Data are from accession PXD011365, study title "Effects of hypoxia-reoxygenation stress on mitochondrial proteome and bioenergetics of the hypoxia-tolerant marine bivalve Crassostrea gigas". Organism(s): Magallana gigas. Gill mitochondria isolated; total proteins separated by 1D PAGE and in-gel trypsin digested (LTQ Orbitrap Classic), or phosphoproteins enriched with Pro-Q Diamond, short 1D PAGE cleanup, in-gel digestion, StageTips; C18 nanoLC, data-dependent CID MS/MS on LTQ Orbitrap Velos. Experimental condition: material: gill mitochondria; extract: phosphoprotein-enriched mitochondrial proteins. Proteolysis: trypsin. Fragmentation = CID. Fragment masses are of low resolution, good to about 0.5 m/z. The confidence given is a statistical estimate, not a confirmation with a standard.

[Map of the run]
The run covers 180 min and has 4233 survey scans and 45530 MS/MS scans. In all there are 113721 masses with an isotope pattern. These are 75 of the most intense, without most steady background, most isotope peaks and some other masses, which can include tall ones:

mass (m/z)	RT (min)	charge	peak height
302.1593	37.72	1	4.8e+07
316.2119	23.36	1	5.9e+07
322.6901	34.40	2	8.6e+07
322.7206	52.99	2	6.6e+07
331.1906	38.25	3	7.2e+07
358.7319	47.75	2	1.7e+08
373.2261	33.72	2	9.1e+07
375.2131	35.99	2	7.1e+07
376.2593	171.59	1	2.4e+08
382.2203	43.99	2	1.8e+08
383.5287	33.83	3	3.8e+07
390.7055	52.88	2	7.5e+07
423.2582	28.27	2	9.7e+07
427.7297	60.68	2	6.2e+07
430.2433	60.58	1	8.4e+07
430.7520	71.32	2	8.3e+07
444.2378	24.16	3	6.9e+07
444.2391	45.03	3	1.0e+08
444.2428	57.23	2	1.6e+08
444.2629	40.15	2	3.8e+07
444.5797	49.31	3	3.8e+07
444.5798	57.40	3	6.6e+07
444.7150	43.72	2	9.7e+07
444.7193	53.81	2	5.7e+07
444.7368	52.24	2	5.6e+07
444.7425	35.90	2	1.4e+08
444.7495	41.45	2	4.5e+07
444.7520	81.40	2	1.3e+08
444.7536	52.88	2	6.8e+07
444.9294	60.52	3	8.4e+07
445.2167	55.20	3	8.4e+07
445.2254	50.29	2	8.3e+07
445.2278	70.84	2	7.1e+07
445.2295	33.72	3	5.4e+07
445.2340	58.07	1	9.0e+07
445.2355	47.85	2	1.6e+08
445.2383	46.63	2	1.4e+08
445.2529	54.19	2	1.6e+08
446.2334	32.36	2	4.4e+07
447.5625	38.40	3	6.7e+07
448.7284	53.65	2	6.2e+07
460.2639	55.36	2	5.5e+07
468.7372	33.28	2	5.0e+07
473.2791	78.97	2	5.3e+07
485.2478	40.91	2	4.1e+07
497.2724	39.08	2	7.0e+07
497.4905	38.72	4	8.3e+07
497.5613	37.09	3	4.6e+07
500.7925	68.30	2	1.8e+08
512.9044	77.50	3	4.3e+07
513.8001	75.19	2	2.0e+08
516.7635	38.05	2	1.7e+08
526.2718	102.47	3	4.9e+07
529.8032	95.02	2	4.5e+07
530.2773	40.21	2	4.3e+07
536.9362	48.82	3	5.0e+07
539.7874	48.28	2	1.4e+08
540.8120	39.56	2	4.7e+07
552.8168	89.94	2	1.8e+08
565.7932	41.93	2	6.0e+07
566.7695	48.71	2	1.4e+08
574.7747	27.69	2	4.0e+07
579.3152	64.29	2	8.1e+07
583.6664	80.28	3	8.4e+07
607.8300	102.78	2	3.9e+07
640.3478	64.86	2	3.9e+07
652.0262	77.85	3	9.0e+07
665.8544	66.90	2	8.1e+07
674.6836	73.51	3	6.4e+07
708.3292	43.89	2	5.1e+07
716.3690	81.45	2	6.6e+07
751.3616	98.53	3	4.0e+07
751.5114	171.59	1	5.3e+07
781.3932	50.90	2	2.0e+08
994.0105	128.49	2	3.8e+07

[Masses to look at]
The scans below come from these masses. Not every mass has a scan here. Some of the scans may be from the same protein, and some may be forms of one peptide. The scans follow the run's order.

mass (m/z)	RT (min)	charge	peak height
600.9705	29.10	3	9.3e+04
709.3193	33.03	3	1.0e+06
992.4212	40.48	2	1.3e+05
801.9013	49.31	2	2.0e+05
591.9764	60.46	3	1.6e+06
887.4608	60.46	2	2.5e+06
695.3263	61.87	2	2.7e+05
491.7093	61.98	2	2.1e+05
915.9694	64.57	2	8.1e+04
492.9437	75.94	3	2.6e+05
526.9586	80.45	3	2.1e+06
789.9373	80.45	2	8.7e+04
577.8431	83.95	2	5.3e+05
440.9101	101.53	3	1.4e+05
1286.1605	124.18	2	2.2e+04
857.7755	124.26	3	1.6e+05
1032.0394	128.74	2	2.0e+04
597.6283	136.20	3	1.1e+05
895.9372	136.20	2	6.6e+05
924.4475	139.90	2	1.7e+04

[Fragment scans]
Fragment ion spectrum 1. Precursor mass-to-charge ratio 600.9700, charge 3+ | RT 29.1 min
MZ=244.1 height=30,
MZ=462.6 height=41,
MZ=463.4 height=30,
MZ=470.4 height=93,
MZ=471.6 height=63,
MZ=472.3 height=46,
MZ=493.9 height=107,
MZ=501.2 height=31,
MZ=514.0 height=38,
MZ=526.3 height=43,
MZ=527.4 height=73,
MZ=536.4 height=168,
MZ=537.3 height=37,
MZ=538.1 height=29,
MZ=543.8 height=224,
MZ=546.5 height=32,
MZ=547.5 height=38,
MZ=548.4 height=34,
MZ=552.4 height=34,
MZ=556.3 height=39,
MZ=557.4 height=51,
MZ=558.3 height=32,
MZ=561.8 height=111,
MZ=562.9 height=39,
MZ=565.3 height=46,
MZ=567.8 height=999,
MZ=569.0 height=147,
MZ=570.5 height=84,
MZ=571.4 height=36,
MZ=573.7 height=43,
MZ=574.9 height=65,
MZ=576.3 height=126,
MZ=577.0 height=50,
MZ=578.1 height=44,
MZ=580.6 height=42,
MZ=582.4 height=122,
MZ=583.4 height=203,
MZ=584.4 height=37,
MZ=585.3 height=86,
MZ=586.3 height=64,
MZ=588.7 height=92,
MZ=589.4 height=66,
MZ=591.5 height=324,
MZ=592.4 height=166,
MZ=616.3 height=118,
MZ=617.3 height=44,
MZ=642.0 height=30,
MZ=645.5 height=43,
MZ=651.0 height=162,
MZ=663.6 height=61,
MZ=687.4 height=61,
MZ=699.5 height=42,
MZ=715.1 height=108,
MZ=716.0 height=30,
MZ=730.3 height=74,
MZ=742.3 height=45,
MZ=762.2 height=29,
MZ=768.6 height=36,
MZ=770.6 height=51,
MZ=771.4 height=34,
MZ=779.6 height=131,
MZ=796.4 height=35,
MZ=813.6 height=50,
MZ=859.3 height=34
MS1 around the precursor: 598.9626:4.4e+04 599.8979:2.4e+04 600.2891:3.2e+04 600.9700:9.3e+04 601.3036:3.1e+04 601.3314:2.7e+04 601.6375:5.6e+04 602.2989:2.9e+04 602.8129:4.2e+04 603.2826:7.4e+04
Matched peaks: b(2) at 244.1 | y(4) at 470.4 | b(4) at 501.2 | y(9)^2 at 536.4 | y(15)^3 at 543.8 | y(12)^2 at 651.0 | y(6) at 699.5 | y(13)^2 or b(13)^2 at 715.1 | b(7) at 730.3 | y(14)^2 at 779.6 | y(7) at 813.6 | b(8) at 859.3
Call: (+57.02)-DAEKGGDEENTKPLLK
How sure: 0.70
Runners-up: another sequence or form (confidence 0.30)
Source protein: Neural cell adhesion molecule 1 (A0A8W8L5W6, Magallana gigas), if the peptide is right

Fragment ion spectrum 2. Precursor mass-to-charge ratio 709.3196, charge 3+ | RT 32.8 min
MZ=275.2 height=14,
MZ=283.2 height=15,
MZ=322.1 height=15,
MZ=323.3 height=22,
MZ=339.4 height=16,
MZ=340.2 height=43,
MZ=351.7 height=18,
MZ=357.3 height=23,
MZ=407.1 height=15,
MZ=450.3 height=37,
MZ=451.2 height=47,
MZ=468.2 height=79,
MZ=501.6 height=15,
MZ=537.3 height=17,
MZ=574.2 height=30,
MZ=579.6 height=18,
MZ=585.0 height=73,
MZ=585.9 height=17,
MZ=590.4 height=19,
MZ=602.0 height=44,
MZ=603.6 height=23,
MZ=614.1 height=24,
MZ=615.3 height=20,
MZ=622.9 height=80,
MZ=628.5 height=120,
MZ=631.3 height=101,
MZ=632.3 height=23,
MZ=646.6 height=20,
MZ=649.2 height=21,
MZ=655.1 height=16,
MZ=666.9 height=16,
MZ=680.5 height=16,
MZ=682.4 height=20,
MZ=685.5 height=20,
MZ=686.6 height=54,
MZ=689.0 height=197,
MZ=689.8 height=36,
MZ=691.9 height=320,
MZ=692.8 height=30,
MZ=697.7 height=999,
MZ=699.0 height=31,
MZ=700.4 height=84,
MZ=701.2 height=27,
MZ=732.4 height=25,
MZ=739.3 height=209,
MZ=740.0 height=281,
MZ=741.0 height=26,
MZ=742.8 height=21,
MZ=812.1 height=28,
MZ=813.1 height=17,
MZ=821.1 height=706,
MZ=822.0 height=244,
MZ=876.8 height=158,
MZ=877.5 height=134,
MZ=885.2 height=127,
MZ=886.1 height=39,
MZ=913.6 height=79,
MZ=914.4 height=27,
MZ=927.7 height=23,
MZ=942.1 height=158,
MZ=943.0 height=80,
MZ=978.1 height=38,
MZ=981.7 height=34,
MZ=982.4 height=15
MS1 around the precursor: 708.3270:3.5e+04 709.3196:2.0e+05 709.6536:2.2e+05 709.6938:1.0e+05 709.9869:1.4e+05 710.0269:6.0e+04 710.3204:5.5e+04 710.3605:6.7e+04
Matched peaks: b(4)-H2O at 340.2 | b(5)-H2O at 468.2 | y(5) at 574.2 | y(12)^2 at 602.0 | y(18)^3 at 628.5 | b(6)-H2O at 631.3 | y(13)^2 at 689.0 | y(14)^2 at 739.3 | y(15)^2 at 821.1 | y(16)^2 at 885.2 | y(18)^2 at 942.1
Call: ENGGQYTC(+71.04)EAATQGAPSDKK
How sure: 0.70
Runners-up: another sequence or form (confidence 0.30)
Source protein: Neural cell adhesion molecule 1 (A0A8W8L5W6, Magallana gigas), if the peptide is right

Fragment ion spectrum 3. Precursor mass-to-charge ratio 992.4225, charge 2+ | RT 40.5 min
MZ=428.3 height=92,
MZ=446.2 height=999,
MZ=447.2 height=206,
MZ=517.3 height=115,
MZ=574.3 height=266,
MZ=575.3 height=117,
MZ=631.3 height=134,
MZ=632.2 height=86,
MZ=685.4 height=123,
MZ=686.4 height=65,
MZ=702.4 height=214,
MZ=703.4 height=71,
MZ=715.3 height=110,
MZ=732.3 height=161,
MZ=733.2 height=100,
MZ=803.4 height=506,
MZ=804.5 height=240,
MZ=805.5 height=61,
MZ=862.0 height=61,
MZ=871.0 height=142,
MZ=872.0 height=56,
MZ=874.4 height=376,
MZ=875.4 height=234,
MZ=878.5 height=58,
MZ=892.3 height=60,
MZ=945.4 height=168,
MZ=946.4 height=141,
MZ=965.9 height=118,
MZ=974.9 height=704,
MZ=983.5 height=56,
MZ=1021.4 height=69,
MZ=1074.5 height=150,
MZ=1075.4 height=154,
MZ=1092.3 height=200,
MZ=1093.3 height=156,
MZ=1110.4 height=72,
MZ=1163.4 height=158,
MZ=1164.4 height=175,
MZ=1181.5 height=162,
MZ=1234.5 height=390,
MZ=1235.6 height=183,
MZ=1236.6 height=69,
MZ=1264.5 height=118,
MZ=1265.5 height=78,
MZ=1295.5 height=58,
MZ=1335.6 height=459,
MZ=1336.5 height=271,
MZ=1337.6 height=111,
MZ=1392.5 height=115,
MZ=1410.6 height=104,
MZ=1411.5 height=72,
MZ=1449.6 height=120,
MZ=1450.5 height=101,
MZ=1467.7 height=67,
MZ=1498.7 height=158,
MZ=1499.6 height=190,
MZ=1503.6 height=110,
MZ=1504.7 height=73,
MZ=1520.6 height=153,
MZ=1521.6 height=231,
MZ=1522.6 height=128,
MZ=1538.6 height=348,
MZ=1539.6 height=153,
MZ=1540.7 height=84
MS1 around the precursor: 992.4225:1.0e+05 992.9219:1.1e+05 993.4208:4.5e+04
Matched peaks: y(4)-H2O at 428.3 | y(4) at 446.2 | y(4) isotope at 447.2 | y(5) at 517.3 | y(6) at 574.3 | y(6) isotope at 575.3 | b(6)-H2O at 631.3 | y(7)-NH3 at 685.4 | y(7)-NH3 isotope at 686.4 | y(7) at 702.4 | y(7) isotope at 703.4 | b(7)-H2O at 732.3 | y(8) at 803.4 | y(8) isotope at 804.5 | y(17)^2 at 871.0 | y(9) at 874.4 | y(9) isotope at 875.4 | b(8)-H2O at 892.3 | y(10) at 945.4 | precursor-H2O^2 at 983.5 | b(9)-H2O at 1021.4 | y(11) at 1074.5 | b(10)-H2O at 1092.3 | b(10)-H2O isotope at 1093.3 | b(10) at 1110.4 | b(11)-H2O at 1163.4 | b(11)-NH3 at 1164.4 | b(11) at 1181.5 | y(12) at 1234.5 | y(12) isotope at 1235.6 | b(12)-H2O at 1264.5 | y(13) at 1335.6 | y(13) isotope at 1336.5 | b(13)-H2O at 1392.5 | b(13) at 1410.6 | b(13) isotope at 1411.5 | b(14)-H2O at 1449.6 | b(14)-H2O isotope at 1450.5 | b(14) at 1467.7 | y(14) at 1498.7 | b(15)-H2O at 1520.6 | b(15)-NH3 at 1521.6 | b(15)-NH3 isotope at 1522.6 | b(15) at 1538.6 | b(15) isotope at 1539.6
Call: ENGGQYTC(+57.02)EAATQGAPSDK
How sure: 0.99
Source protein: Neural cell adhesion molecule 1 (A0A8W8L5W6, Magallana gigas)

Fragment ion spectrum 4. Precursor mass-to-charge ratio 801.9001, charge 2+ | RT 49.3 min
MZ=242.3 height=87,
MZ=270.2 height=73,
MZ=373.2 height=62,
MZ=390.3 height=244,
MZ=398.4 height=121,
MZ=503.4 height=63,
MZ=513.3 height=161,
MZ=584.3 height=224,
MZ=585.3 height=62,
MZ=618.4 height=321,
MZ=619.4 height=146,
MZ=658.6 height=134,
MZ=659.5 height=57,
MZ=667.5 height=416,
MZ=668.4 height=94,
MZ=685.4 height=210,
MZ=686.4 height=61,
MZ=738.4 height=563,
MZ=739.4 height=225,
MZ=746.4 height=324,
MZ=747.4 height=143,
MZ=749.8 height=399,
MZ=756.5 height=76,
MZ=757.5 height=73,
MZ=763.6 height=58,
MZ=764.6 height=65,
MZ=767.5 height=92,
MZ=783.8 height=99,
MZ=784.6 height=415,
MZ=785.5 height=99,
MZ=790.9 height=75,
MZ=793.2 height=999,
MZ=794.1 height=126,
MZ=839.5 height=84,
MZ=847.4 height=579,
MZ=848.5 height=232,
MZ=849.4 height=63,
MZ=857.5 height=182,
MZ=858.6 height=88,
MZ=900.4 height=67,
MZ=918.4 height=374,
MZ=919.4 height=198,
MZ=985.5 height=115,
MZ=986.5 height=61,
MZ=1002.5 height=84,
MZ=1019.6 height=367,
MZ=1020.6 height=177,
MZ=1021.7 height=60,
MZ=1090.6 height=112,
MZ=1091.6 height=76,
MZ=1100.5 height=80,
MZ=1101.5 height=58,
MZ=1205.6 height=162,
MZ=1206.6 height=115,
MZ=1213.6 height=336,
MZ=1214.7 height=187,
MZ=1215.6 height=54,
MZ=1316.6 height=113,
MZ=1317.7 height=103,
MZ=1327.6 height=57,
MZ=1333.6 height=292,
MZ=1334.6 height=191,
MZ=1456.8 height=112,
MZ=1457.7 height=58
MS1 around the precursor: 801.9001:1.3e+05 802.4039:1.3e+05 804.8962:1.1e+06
Matched peaks: a(2) at 242.3 | b(2) at 270.2 | y(3)-NH3 at 373.2 | y(3) at 390.3 | b(3) at 398.4 | y(4) at 503.4 | b(4) at 513.3 | b(5) at 584.3 | b(5) isotope at 585.3 | y(5) at 618.4 | y(5) isotope at 619.4 | y(12)-H2O^2 at 658.6 | y(12)^2 at 667.5 | b(6) at 685.4 | b(6) isotope at 686.4 | b(7)-H2O at 738.4 | y(6) at 746.4 | y(6) isotope at 747.4 | b(7) at 756.5 | precursor-H2O^2 at 793.2 | b(8)-H2O at 839.5 | y(7) at 847.4 | y(7) isotope at 848.5 | b(8) at 857.5 | b(8) isotope at 858.6 | y(8)-H2O at 900.4 | y(8) at 918.4 | y(8) isotope at 919.4 | b(9) at 985.5 | b(9) isotope at 986.5 | y(9)-NH3 at 1002.5 | y(9) at 1019.6 | y(9) isotope at 1020.6 | y(10) at 1090.6 | y(10) isotope at 1091.6 | b(10) at 1100.5 | b(10) isotope at 1101.5 | y(11) at 1205.6 | y(11) isotope at 1206.6 | b(11) at 1213.6 | b(11) isotope at 1214.7 | y(12)-NH3 at 1316.6 | y(12)-NH3 isotope at 1317.7 | b(12) at 1327.6 | y(12) at 1333.6 | y(12) isotope at 1334.6 | b(13) at 1456.8 | b(13) isotope at 1457.7
Call: (+57.02)-VIQDATATQDINEK
How sure: 0.70
Runners-up: another sequence or form (confidence 0.30)
Source protein: Neural cell adhesion molecule 1 (A0A8W8L5W6, Magallana gigas), if the peptide is right

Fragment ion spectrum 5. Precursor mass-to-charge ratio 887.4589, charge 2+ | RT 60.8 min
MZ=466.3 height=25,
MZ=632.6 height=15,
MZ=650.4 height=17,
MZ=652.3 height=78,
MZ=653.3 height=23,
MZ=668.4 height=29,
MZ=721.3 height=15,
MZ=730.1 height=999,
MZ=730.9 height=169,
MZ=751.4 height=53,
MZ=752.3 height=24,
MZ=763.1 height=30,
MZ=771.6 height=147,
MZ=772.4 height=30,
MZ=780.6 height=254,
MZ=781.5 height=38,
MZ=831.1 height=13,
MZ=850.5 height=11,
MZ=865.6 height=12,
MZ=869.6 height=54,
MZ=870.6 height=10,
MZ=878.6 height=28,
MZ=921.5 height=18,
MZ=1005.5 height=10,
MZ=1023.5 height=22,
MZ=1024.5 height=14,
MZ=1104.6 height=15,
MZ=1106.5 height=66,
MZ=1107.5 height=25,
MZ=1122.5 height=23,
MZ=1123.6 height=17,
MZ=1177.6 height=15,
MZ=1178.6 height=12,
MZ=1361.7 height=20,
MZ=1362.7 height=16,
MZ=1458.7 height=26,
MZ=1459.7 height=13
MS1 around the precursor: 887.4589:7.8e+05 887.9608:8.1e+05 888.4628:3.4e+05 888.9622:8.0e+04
Matched peaks: y(3) at 466.3 | y(5) at 652.3 | y(5) isotope at 653.3 | b(7) at 668.4 | y(14)^2 at 730.1 | y(6) at 751.4 | y(6) isotope at 752.3 | y(15)-H2O^2 at 771.6 | y(15)^2 at 780.6 | y(7) at 850.5 | precursor-H2O^2 at 878.6 | b(11)-H2O at 1005.5 | b(11) at 1023.5 | b(11) isotope at 1024.5 | b(12)-H2O at 1104.6 | y(10) at 1106.5 | y(10) isotope at 1107.5 | b(12) at 1122.5 | b(12) isotope at 1123.6 | y(14) at 1458.7 | y(14) isotope at 1459.7
Call: ITTPPSAGQAVVGEQYR
How sure: 0.99
Source protein: Neural cell adhesion molecule 1 (A0A8W8L5W6, Magallana gigas)

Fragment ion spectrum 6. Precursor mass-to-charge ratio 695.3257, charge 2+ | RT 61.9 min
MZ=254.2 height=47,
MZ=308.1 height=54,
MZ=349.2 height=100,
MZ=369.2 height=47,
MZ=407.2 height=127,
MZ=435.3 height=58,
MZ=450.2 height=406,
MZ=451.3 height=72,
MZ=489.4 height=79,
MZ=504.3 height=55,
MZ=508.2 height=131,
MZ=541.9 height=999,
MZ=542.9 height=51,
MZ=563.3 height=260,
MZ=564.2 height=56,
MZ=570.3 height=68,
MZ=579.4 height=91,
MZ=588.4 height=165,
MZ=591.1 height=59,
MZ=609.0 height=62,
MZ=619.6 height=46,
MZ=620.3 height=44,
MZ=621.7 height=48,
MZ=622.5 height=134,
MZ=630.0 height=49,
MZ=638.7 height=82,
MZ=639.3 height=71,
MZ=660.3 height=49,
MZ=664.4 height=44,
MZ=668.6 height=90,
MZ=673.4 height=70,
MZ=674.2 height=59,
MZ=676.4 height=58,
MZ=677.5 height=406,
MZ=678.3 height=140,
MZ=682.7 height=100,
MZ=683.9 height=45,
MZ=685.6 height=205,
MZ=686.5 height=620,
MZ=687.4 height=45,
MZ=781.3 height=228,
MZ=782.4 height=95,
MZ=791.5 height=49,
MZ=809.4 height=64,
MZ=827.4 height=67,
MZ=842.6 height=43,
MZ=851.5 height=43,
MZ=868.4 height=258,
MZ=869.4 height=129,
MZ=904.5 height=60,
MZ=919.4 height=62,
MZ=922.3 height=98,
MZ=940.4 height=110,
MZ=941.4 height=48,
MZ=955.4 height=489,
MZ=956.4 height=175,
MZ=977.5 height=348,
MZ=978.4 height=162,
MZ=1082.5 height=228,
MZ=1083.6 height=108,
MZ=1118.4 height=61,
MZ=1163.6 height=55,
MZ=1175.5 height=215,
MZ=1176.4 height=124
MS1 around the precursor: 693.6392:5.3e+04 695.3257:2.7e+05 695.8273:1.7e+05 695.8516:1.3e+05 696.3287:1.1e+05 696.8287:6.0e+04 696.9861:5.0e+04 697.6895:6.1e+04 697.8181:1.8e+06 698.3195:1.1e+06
Matched peaks: b(3)-H2O at 254.2 | y(2) at 349.2 | a(4) at 407.2 | b(4) at 435.3 | y(3) at 450.2 | y(3) isotope at 451.3 | b(5)-H2O at 504.3 | y(4) at 563.3 | y(4) isotope at 564.2 | y(10)-H2O^2 at 579.4 | y(10)^2 at 588.4 | precursor-H2O^2 at 686.5 | y(6) at 781.3 | y(6) isotope at 782.4 | b(8)-H2O at 809.4 | b(8) at 827.4 | y(7) at 868.4 | y(7) isotope at 869.4 | b(9)-H2O at 922.3 | b(9) at 940.4 | b(9) isotope at 941.4 | y(8) at 955.4 | y(8) isotope at 956.4 | y(9) at 1118.4 | y(10) at 1175.5 | y(10) isotope at 1176.4
Call: LTGYSSSMITC(+71.04)R
How sure: 0.75
Runners-up: another sequence or form (confidence 0.25)
Source protein: Neural cell adhesion molecule 1 (A0A8W8L5W6, Magallana gigas), if the peptide is right

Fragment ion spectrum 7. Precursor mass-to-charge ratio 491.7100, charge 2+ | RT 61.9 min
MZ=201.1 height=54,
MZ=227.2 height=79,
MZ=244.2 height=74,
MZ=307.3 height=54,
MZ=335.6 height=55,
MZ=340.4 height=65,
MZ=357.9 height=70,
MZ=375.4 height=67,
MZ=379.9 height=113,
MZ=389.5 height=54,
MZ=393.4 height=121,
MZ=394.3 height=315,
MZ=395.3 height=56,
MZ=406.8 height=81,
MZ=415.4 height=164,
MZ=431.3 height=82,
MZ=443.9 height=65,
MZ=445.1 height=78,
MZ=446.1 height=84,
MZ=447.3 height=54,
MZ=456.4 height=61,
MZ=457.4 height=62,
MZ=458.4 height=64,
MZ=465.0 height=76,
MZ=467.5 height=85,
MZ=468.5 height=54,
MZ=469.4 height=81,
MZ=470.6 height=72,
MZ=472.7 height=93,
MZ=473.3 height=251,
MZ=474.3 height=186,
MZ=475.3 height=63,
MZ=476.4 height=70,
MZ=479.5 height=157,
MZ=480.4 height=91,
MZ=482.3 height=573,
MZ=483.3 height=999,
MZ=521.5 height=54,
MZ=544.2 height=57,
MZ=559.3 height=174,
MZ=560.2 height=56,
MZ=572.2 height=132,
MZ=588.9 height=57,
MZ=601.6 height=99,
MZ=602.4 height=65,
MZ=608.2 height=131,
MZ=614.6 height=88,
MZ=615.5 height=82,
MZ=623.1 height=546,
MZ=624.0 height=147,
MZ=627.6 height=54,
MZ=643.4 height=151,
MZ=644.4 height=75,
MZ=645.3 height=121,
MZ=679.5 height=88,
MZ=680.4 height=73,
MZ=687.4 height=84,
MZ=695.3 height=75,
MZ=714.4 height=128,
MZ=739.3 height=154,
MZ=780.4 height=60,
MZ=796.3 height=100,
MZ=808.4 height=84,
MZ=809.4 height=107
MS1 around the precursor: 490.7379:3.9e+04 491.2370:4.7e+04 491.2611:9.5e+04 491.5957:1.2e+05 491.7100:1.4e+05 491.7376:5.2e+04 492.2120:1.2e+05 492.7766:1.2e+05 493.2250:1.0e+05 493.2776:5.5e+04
Matched peaks: b(2) at 244.2 | y(2) at 307.3 | y(3) at 394.3 | y(3) isotope at 395.3 | precursor-H2O^2 at 482.3 | y(5) at 608.2 | y(6) at 739.3 | y(7) at 796.3
Call: WGMDVSC(+57.02)K
How sure: 0.95
Source protein: alpha-L-fucosidase (A0A8W8LQ33, Magallana gigas)

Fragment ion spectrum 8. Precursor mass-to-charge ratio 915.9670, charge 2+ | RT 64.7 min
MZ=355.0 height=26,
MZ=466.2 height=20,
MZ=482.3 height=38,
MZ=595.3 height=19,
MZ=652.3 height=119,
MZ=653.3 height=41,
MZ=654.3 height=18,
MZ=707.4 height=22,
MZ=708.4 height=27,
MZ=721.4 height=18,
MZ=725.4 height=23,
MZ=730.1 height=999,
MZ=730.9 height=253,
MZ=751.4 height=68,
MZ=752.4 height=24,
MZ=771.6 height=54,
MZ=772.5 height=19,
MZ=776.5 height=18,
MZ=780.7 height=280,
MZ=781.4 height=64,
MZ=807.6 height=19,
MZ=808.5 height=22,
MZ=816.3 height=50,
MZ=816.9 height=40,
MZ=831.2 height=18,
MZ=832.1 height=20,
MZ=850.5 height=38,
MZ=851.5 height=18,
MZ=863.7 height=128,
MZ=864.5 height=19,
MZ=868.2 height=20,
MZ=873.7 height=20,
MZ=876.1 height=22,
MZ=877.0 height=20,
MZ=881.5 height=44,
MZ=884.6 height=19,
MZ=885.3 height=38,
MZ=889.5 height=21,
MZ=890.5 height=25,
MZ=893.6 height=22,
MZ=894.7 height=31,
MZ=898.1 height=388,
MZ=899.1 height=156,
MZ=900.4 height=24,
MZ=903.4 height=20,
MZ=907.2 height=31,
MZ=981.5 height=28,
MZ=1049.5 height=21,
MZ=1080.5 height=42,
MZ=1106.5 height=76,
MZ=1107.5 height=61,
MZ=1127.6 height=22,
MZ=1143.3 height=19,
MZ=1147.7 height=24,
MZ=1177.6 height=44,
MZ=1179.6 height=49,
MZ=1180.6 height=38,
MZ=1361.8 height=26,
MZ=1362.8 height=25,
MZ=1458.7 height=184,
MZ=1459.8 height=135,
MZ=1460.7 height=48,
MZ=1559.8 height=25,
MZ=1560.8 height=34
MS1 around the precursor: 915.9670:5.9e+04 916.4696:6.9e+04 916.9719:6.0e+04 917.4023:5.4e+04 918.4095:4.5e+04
Relative to scan 5, this peptide measures about 57.02 Da heavier. The peaks in common include that scan's y(3), y(5), y(6), y(7), y(10), y(14), y(14)^2 and y(15)^2. Shifted by that mass: that scan's b(7) to 725.4, b(11) to 1080.5, b(12) to 1179.6.
Matched peaks: y(3) at 466.2 | y(4) at 595.3 | y(5) at 652.3 | y(5) isotope at 653.3 | b(7)-H2O at 707.4 | b(7)-NH3 at 708.4 | b(7) at 725.4 | y(14)^2 at 730.1 | y(6) at 751.4 | y(6) isotope at 752.4 | y(15)^2 at 780.7 | y(7) at 850.5 | y(7) isotope at 851.5 | y(8)-H2O at 903.4 | b(10) at 981.5 | y(9) at 1049.5 | b(11) at 1080.5 | y(10) at 1106.5 | y(10) isotope at 1107.5 | y(11) at 1177.6 | b(12) at 1179.6 | b(12) isotope at 1180.6 | y(13) at 1361.8 | y(13) isotope at 1362.8 | y(14) at 1458.7 | y(14) isotope at 1459.8 | y(15) at 1559.8
Call: (+57.02)-ITTPPSAGQAVVGEQYR
How sure: 0.85
Runners-up: another sequence or form (confidence 0.15)
Source protein: Neural cell adhesion molecule 1 (A0A8W8L5W6, Magallana gigas)

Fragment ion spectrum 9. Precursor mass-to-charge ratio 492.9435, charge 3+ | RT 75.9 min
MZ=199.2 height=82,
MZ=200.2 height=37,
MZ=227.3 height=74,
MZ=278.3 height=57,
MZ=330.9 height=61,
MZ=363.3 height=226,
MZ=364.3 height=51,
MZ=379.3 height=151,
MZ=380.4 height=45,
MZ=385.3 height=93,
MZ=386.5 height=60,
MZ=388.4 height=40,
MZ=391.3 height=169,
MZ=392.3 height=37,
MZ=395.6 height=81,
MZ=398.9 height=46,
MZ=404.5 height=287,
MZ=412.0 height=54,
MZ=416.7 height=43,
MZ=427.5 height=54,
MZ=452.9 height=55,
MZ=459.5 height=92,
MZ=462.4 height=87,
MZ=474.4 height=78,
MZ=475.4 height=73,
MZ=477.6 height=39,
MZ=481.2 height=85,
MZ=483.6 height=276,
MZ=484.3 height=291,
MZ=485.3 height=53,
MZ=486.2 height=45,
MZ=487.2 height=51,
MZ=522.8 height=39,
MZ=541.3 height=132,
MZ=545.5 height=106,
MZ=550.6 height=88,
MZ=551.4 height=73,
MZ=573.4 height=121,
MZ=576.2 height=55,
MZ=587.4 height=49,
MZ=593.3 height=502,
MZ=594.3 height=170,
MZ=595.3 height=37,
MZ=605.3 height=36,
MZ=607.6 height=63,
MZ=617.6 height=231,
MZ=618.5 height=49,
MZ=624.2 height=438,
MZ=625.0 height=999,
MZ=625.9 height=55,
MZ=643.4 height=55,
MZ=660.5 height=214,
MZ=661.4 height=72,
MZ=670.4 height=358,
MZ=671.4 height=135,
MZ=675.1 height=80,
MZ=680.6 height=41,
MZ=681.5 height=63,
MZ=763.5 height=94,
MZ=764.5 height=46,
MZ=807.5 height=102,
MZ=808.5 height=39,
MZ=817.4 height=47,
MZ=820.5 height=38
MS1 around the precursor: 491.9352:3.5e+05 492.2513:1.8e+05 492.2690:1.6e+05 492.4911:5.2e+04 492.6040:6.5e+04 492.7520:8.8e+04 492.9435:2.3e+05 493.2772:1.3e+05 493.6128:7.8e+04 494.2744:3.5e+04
Matched peaks: y(6)^2 at 330.9 | b(3) at 385.3 | y(3) at 388.4 | y(7)^2 at 404.5 | b(8)^2 at 452.9 | b(4) at 484.3 | b(4) isotope at 485.3 | b(5) at 541.3 | b(10)^2 at 545.5 | y(5) at 573.4 | y(6) at 660.5 | y(6) isotope at 661.4 | b(6) at 670.4 | b(6) isotope at 671.4 | y(7) at 807.5 | y(7) isotope at 808.5 | b(7) at 817.4
Call: RDLVGEFSNAIKK
How sure: 0.99
Source protein: alpha-L-fucosidase (A0A8W8LQ33, Magallana gigas)

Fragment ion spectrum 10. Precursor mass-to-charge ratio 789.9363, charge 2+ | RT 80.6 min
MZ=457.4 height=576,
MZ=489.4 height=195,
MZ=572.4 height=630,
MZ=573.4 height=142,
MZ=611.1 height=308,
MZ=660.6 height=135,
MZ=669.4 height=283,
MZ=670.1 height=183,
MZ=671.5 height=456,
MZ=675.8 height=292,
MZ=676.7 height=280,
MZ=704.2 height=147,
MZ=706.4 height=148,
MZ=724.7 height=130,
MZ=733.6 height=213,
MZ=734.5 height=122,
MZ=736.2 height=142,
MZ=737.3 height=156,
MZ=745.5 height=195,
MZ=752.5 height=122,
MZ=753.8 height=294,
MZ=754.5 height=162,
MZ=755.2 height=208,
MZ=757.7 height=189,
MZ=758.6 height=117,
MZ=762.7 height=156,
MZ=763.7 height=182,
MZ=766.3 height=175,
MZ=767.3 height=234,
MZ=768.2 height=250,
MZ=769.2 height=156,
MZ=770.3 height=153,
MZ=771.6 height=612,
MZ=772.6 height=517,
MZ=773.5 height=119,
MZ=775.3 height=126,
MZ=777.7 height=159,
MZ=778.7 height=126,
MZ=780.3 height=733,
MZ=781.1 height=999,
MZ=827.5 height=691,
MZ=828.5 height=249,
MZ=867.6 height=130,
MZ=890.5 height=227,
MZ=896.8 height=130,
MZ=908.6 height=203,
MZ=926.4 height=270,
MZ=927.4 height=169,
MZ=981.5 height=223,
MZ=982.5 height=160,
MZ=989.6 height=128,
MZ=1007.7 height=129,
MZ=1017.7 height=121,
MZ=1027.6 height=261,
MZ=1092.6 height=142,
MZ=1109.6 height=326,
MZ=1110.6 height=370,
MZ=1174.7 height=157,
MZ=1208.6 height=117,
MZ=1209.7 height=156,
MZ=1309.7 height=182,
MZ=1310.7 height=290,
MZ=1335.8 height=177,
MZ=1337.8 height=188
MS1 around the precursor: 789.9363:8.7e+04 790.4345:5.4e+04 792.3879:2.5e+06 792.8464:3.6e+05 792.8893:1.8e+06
Matched peaks: y(4) at 457.4 | y(5) at 572.4 | y(5) isotope at 573.4 | y(12)^2 at 669.4 | y(6) at 671.5 | y(13)^2 at 733.6 | b(6) at 752.5 | precursor-H2O^2 at 781.1 | y(8) at 827.5 | y(8) isotope at 828.5 | b(8)-H2O at 890.5 | b(8) at 908.6 | b(9)-H2O at 989.6 | b(9) at 1007.7 | y(10) at 1027.6 | y(11) at 1174.7 | b(12) at 1335.8 | y(12) at 1337.8
Call: IQYFTVGVVN(+0.98)GRPK
How sure: 0.95
Source protein: Neural cell adhesion molecule 1 (A0A8W8L5W6, Magallana gigas)

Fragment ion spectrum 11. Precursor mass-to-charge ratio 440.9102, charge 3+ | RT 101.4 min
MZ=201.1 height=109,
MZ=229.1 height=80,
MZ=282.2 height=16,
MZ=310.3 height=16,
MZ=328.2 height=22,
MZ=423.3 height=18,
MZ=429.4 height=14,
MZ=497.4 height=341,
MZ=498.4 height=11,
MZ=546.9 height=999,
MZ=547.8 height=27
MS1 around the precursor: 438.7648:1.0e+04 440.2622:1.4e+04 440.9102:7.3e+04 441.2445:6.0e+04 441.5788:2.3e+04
Matched peaks: a(2) at 201.1 | b(2) at 229.1 | b(3) at 328.2 | y(9)^2 at 497.4 | y(10)^2 at 546.9
Call: DLVGEFSNAIKK
How sure: 0.60
Runners-up: another sequence or form (confidence 0.40)
Source protein: alpha-L-fucosidase (A0A8W8LQ33, Magallana gigas), if the peptide is right

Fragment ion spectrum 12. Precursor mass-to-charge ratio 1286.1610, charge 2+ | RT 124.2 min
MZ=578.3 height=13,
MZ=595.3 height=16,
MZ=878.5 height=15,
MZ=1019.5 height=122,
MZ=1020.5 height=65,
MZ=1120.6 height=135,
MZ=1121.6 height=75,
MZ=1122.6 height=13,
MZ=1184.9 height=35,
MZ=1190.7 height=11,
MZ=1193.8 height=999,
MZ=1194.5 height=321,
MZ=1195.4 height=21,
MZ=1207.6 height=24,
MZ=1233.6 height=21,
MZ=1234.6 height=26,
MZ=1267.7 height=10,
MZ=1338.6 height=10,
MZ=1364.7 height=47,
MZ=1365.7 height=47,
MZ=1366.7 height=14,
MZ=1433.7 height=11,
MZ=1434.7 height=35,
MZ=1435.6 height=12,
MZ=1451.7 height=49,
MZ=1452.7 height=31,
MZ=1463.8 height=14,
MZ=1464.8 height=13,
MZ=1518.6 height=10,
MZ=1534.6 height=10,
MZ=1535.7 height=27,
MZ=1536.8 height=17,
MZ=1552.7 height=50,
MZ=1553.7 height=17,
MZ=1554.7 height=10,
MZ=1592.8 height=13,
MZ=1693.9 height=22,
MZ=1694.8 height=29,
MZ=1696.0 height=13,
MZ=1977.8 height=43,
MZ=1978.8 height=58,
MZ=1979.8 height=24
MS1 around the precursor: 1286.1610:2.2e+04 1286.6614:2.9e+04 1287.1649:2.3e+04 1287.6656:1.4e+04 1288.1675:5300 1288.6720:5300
Matched peaks: b(6) at 595.3 | y(9) at 1019.5 | y(9) isotope at 1020.5 | y(10) at 1120.6 | y(10) isotope at 1121.6 | y(22)^2 at 1193.8 | b(12) at 1207.6 | y(11) at 1233.6 | b(13) at 1338.6 | y(12) at 1364.7 | y(12) isotope at 1365.7 | b(14)-H2O at 1433.7 | b(14)-NH3 at 1434.7 | b(14)-NH3 isotope at 1435.6 | b(14) at 1451.7 | b(14) isotope at 1452.7 | b(15)-NH3 at 1535.7 | b(15)-NH3 isotope at 1536.8 | b(15) at 1552.7 | b(15) isotope at 1553.7 | y(15) at 1693.9 | y(15) isotope at 1694.8
Call: ANPPSQPSVTEVMITPTTADFIVR
How sure: 0.90
Source protein: Neural cell adhesion molecule 1 (A0A8W8L5W6, Magallana gigas)

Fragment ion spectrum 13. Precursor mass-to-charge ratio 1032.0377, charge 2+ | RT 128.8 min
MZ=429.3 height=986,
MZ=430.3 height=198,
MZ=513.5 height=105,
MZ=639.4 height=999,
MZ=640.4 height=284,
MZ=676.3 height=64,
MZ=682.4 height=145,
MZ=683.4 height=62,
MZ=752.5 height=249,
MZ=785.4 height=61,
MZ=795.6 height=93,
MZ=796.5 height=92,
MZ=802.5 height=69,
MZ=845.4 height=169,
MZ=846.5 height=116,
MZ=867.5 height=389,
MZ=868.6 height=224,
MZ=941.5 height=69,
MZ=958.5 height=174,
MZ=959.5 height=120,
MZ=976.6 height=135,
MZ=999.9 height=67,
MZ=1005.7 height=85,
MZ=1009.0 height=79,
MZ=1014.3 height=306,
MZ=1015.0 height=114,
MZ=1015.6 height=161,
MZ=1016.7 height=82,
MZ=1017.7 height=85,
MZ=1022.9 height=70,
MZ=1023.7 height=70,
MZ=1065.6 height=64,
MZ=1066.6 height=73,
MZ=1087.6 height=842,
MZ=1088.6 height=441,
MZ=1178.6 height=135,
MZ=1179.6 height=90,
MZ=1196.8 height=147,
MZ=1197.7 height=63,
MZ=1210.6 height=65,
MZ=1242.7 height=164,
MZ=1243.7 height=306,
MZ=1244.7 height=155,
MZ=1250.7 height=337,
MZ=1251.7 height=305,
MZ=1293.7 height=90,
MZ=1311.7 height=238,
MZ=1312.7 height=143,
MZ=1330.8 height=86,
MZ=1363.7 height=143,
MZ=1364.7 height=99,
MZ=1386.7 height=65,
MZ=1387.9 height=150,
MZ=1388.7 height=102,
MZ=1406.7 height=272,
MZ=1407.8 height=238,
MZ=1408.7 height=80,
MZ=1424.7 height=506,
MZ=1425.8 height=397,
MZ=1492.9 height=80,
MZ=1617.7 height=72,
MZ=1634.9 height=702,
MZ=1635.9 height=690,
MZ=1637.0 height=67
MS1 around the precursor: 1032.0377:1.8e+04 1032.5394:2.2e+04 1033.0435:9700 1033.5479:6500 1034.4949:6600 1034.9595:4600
Matched peaks: y(5) at 429.3 | y(5) isotope at 430.3 | y(7) at 639.4 | y(7) isotope at 640.4 | b(6)-H2O or y(13)^2 at 682.4 | y(8) at 752.5 | a(7) at 785.4 | y(15)-H2O^2 at 802.5 | y(9) at 867.5 | b(8)-H2O at 958.5 | b(8) at 976.6 | b(9)-H2O at 1015.6 | b(9)-H2O isotope at 1016.7 | y(11) at 1087.6 | y(11) isotope at 1088.6 | b(10)-H2O at 1178.6 | y(12) at 1250.7 | y(12) isotope at 1251.7 | b(11)-H2O at 1293.7 | b(11) at 1311.7 | b(11) isotope at 1312.7 | y(13) at 1363.7 | y(13) isotope at 1364.7 | b(12)-H2O at 1406.7 | b(12)-H2O isotope at 1407.8 | b(12) at 1424.7 | b(12) isotope at 1425.8 | y(14) at 1492.9 | b(14)-NH3 at 1617.7 | b(14) at 1634.9 | b(14) isotope at 1635.9
Call: ITINEELYGYDIPIPGGAK
How sure: 0.99
Source protein: Uncharacterized protein (A0A8W8IZ48, Magallana gigas)

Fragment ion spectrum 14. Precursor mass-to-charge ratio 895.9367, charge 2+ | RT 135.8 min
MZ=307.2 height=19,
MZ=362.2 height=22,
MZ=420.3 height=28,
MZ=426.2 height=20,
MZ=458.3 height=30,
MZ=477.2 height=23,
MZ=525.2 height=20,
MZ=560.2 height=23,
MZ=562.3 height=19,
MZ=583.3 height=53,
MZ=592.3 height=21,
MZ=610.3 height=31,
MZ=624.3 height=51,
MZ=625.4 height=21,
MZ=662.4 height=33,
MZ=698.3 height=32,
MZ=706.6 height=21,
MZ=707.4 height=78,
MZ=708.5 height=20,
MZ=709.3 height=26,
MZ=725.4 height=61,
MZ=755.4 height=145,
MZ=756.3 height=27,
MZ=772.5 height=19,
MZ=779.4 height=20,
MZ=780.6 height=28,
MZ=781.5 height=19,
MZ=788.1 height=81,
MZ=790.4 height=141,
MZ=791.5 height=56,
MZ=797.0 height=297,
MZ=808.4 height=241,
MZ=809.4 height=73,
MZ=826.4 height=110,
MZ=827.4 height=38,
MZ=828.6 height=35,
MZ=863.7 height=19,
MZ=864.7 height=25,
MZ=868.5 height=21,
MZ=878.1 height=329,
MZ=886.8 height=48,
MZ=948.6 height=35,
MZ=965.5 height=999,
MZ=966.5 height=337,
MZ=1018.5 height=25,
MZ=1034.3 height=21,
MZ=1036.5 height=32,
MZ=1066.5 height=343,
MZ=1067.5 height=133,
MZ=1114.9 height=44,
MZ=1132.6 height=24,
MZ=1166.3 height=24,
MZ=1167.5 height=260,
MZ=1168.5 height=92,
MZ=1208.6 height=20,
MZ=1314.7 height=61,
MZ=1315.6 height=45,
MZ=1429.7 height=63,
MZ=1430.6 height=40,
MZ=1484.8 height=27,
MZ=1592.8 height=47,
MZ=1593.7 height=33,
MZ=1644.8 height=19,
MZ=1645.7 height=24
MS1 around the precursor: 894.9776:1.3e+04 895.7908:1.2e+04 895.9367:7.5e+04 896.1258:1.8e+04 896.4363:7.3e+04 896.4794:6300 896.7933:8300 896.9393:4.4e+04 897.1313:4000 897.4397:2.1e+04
Matched peaks: y(2) at 307.2 | b(3) at 362.2 | y(3) at 420.3 | b(4) at 477.2 | y(4) at 583.3 | b(5) at 624.3 | b(5) isotope at 625.4 | y(5) at 698.3 | b(6)-H2O at 707.4 | b(6)-H2O isotope at 708.5 | b(6) at 725.4 | y(6) at 755.4 | y(6) isotope at 756.3 | y(13)-H2O^2 at 788.1 | y(13)^2 at 797.0 | b(7)-H2O at 808.4 | b(7) at 826.4 | b(7) isotope at 827.4 | y(7) at 868.5 | y(8) at 965.5 | y(8) isotope at 966.5 | b(9)-H2O at 1018.5 | b(9) at 1036.5 | y(9) at 1066.5 | y(9) isotope at 1067.5 | y(10) at 1167.5 | y(10) isotope at 1168.5 | b(11) at 1208.6 | y(11) at 1314.7 | y(11) isotope at 1315.6 | y(12) at 1429.7 | y(12) isotope at 1430.6 | b(13) at 1484.8 | y(13) at 1592.8 | y(13) isotope at 1593.7 | b(14) at 1644.8
Call: VVYDFTTPLGDYLC(+57.02)K
How sure: 0.99
Source protein: Neural cell adhesion molecule 1 (A0A8W8L5W6, Magallana gigas)

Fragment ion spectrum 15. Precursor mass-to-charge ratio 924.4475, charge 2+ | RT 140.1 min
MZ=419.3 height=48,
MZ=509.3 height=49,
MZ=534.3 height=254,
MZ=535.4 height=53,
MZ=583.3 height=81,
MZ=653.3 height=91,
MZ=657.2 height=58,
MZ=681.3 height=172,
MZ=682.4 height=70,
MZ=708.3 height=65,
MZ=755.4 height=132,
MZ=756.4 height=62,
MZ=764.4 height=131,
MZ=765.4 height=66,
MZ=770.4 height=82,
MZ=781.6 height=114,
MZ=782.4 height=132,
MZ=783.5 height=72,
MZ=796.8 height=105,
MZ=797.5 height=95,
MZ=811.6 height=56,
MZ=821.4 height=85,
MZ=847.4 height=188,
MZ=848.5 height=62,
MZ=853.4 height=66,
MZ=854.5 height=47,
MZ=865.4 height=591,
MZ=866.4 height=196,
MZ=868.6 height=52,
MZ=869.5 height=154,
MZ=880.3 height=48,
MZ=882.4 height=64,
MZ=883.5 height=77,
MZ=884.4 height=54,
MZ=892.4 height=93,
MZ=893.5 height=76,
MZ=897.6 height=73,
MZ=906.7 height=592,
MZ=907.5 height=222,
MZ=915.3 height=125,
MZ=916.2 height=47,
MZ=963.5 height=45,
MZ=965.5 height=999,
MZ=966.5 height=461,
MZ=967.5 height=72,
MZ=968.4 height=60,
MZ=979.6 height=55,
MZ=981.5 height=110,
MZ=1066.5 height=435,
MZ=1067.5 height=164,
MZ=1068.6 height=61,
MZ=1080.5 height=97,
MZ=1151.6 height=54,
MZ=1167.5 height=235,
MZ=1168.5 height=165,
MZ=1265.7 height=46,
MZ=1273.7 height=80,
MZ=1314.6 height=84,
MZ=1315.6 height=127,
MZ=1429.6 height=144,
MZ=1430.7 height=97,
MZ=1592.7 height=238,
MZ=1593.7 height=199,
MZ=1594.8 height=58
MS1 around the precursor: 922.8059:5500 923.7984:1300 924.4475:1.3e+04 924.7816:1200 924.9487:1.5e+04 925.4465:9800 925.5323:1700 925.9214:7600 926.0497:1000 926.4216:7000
Compared with scan 14, this peptide measures about 57.02 Da heavier. Shared peaks include that scan's y(7), y(8), y(9), y(10), y(11), y(12), y(13) and y(13)^2. Shifted by that mass: that scan's b(3) to 419.3, b(4) to 534.3, b(5) to 681.3, b(6) to 782.4, b(7) to 883.5.
Matched peaks: b(3) at 419.3 | b(4) at 534.3 | b(4) isotope at 535.4 | y(4) at 583.3 | a(5) at 653.3 | b(5) at 681.3 | b(5) isotope at 682.4 | y(6) at 755.4 | y(6) isotope at 756.4 | b(6)-H2O at 764.4 | b(6)-H2O isotope at 765.4 | b(6) at 782.4 | b(6) isotope at 783.5 | y(13)^2 at 796.8 | b(7)-H2O at 865.4 | b(7)-H2O isotope at 866.4 | y(7) at 868.6 | b(7) at 883.5 | b(7) isotope at 884.4 | precursor-H2O^2 at 915.3 | y(8) at 965.5 | y(8) isotope at 966.5 | y(9) at 1066.5 | y(9) isotope at 1067.5 | y(10) at 1167.5 | y(10) isotope at 1168.5 | b(11) at 1265.7 | y(11) at 1314.6 | y(12) at 1429.6 | y(12) isotope at 1430.7 | y(13) at 1592.7 | y(13) isotope at 1593.7
Call: (+57.02)-VVYDFTTPLGDYLC(+57.02)K
How sure: 0.75
Runners-up: another sequence or form (confidence 0.25)
Source protein: Neural cell adhesion molecule 1 (A0A8W8L5W6, Magallana gigas), if the peptide is right

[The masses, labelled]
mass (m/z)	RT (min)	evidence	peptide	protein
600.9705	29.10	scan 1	(+57.02)-DAEKGGDEENTKPLLK (uncertain)	Neural cell adhesion molecule 1 (A0A8W8L5W6), if the peptide is right
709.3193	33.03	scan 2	ENGGQYTC(+71.04)EAATQGAPSDKK (uncertain)	Neural cell adhesion molecule 1 (A0A8W8L5W6), if the peptide is right
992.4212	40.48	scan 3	ENGGQYTC(+57.02)EAATQGAPSDK	Neural cell adhesion molecule 1 (A0A8W8L5W6)
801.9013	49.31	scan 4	(+57.02)-VIQDATATQDINEK (uncertain)	Neural cell adhesion molecule 1 (A0A8W8L5W6), if the peptide is right
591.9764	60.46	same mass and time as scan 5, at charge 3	ITTPPSAGQAVVGEQYR	Neural cell adhesion molecule 1 (A0A8W8L5W6)
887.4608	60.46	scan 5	ITTPPSAGQAVVGEQYR	Neural cell adhesion molecule 1 (A0A8W8L5W6)
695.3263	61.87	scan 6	LTGYSSSMITC(+71.04)R (uncertain)	Neural cell adhesion molecule 1 (A0A8W8L5W6), if the peptide is right
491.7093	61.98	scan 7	WGMDVSC(+57.02)K	alpha-L-fucosidase (A0A8W8LQ33)
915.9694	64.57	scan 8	(+57.02)-ITTPPSAGQAVVGEQYR	Neural cell adhesion molecule 1 (A0A8W8L5W6)
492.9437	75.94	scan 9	RDLVGEFSNAIKK	alpha-L-fucosidase (A0A8W8LQ33)
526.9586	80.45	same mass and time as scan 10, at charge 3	IQYFTVGVVN(+0.98)GRPK	Neural cell adhesion molecule 1 (A0A8W8L5W6)
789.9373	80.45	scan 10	IQYFTVGVVN(+0.98)GRPK	Neural cell adhesion molecule 1 (A0A8W8L5W6)
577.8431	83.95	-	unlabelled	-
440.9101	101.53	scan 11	DLVGEFSNAIKK (uncertain)	alpha-L-fucosidase (A0A8W8LQ33), if the peptide is right
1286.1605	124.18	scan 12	ANPPSQPSVTEVMITPTTADFIVR	Neural cell adhesion molecule 1 (A0A8W8L5W6)
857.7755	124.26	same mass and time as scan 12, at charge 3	ANPPSQPSVTEVMITPTTADFIVR	Neural cell adhesion molecule 1 (A0A8W8L5W6)
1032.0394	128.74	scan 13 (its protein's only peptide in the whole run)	ITINEELYGYDIPIPGGAK	Uncharacterized protein (A0A8W8IZ48) (rests on one peptide)
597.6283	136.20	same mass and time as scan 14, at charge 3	VVYDFTTPLGDYLC(+57.02)K	Neural cell adhesion molecule 1 (A0A8W8L5W6)
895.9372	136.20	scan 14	VVYDFTTPLGDYLC(+57.02)K	Neural cell adhesion molecule 1 (A0A8W8L5W6)
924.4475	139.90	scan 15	(+57.02)-VVYDFTTPLGDYLC(+57.02)K (uncertain)	Neural cell adhesion molecule 1 (A0A8W8L5W6), if the peptide is right

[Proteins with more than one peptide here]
- Scans 3, 5, 8, 10, 12 and 14: 5 peptides of Neural cell adhesion molecule 1 (A0A8W8L5W6, Magallana gigas). These scans cover residues 229-245, 384-402, 484-498, 515-538 and 563-576 of its 909 residues. Scans 1, 2, 4, 6 and 15 may belong here too.
- Scans 7 and 9: 2 peptides of alpha-L-fucosidase (A0A8W8LQ33, Magallana gigas). These scans cover residues 149-161 and 254-261 of its 459 residues. Scan 11 may belong here too.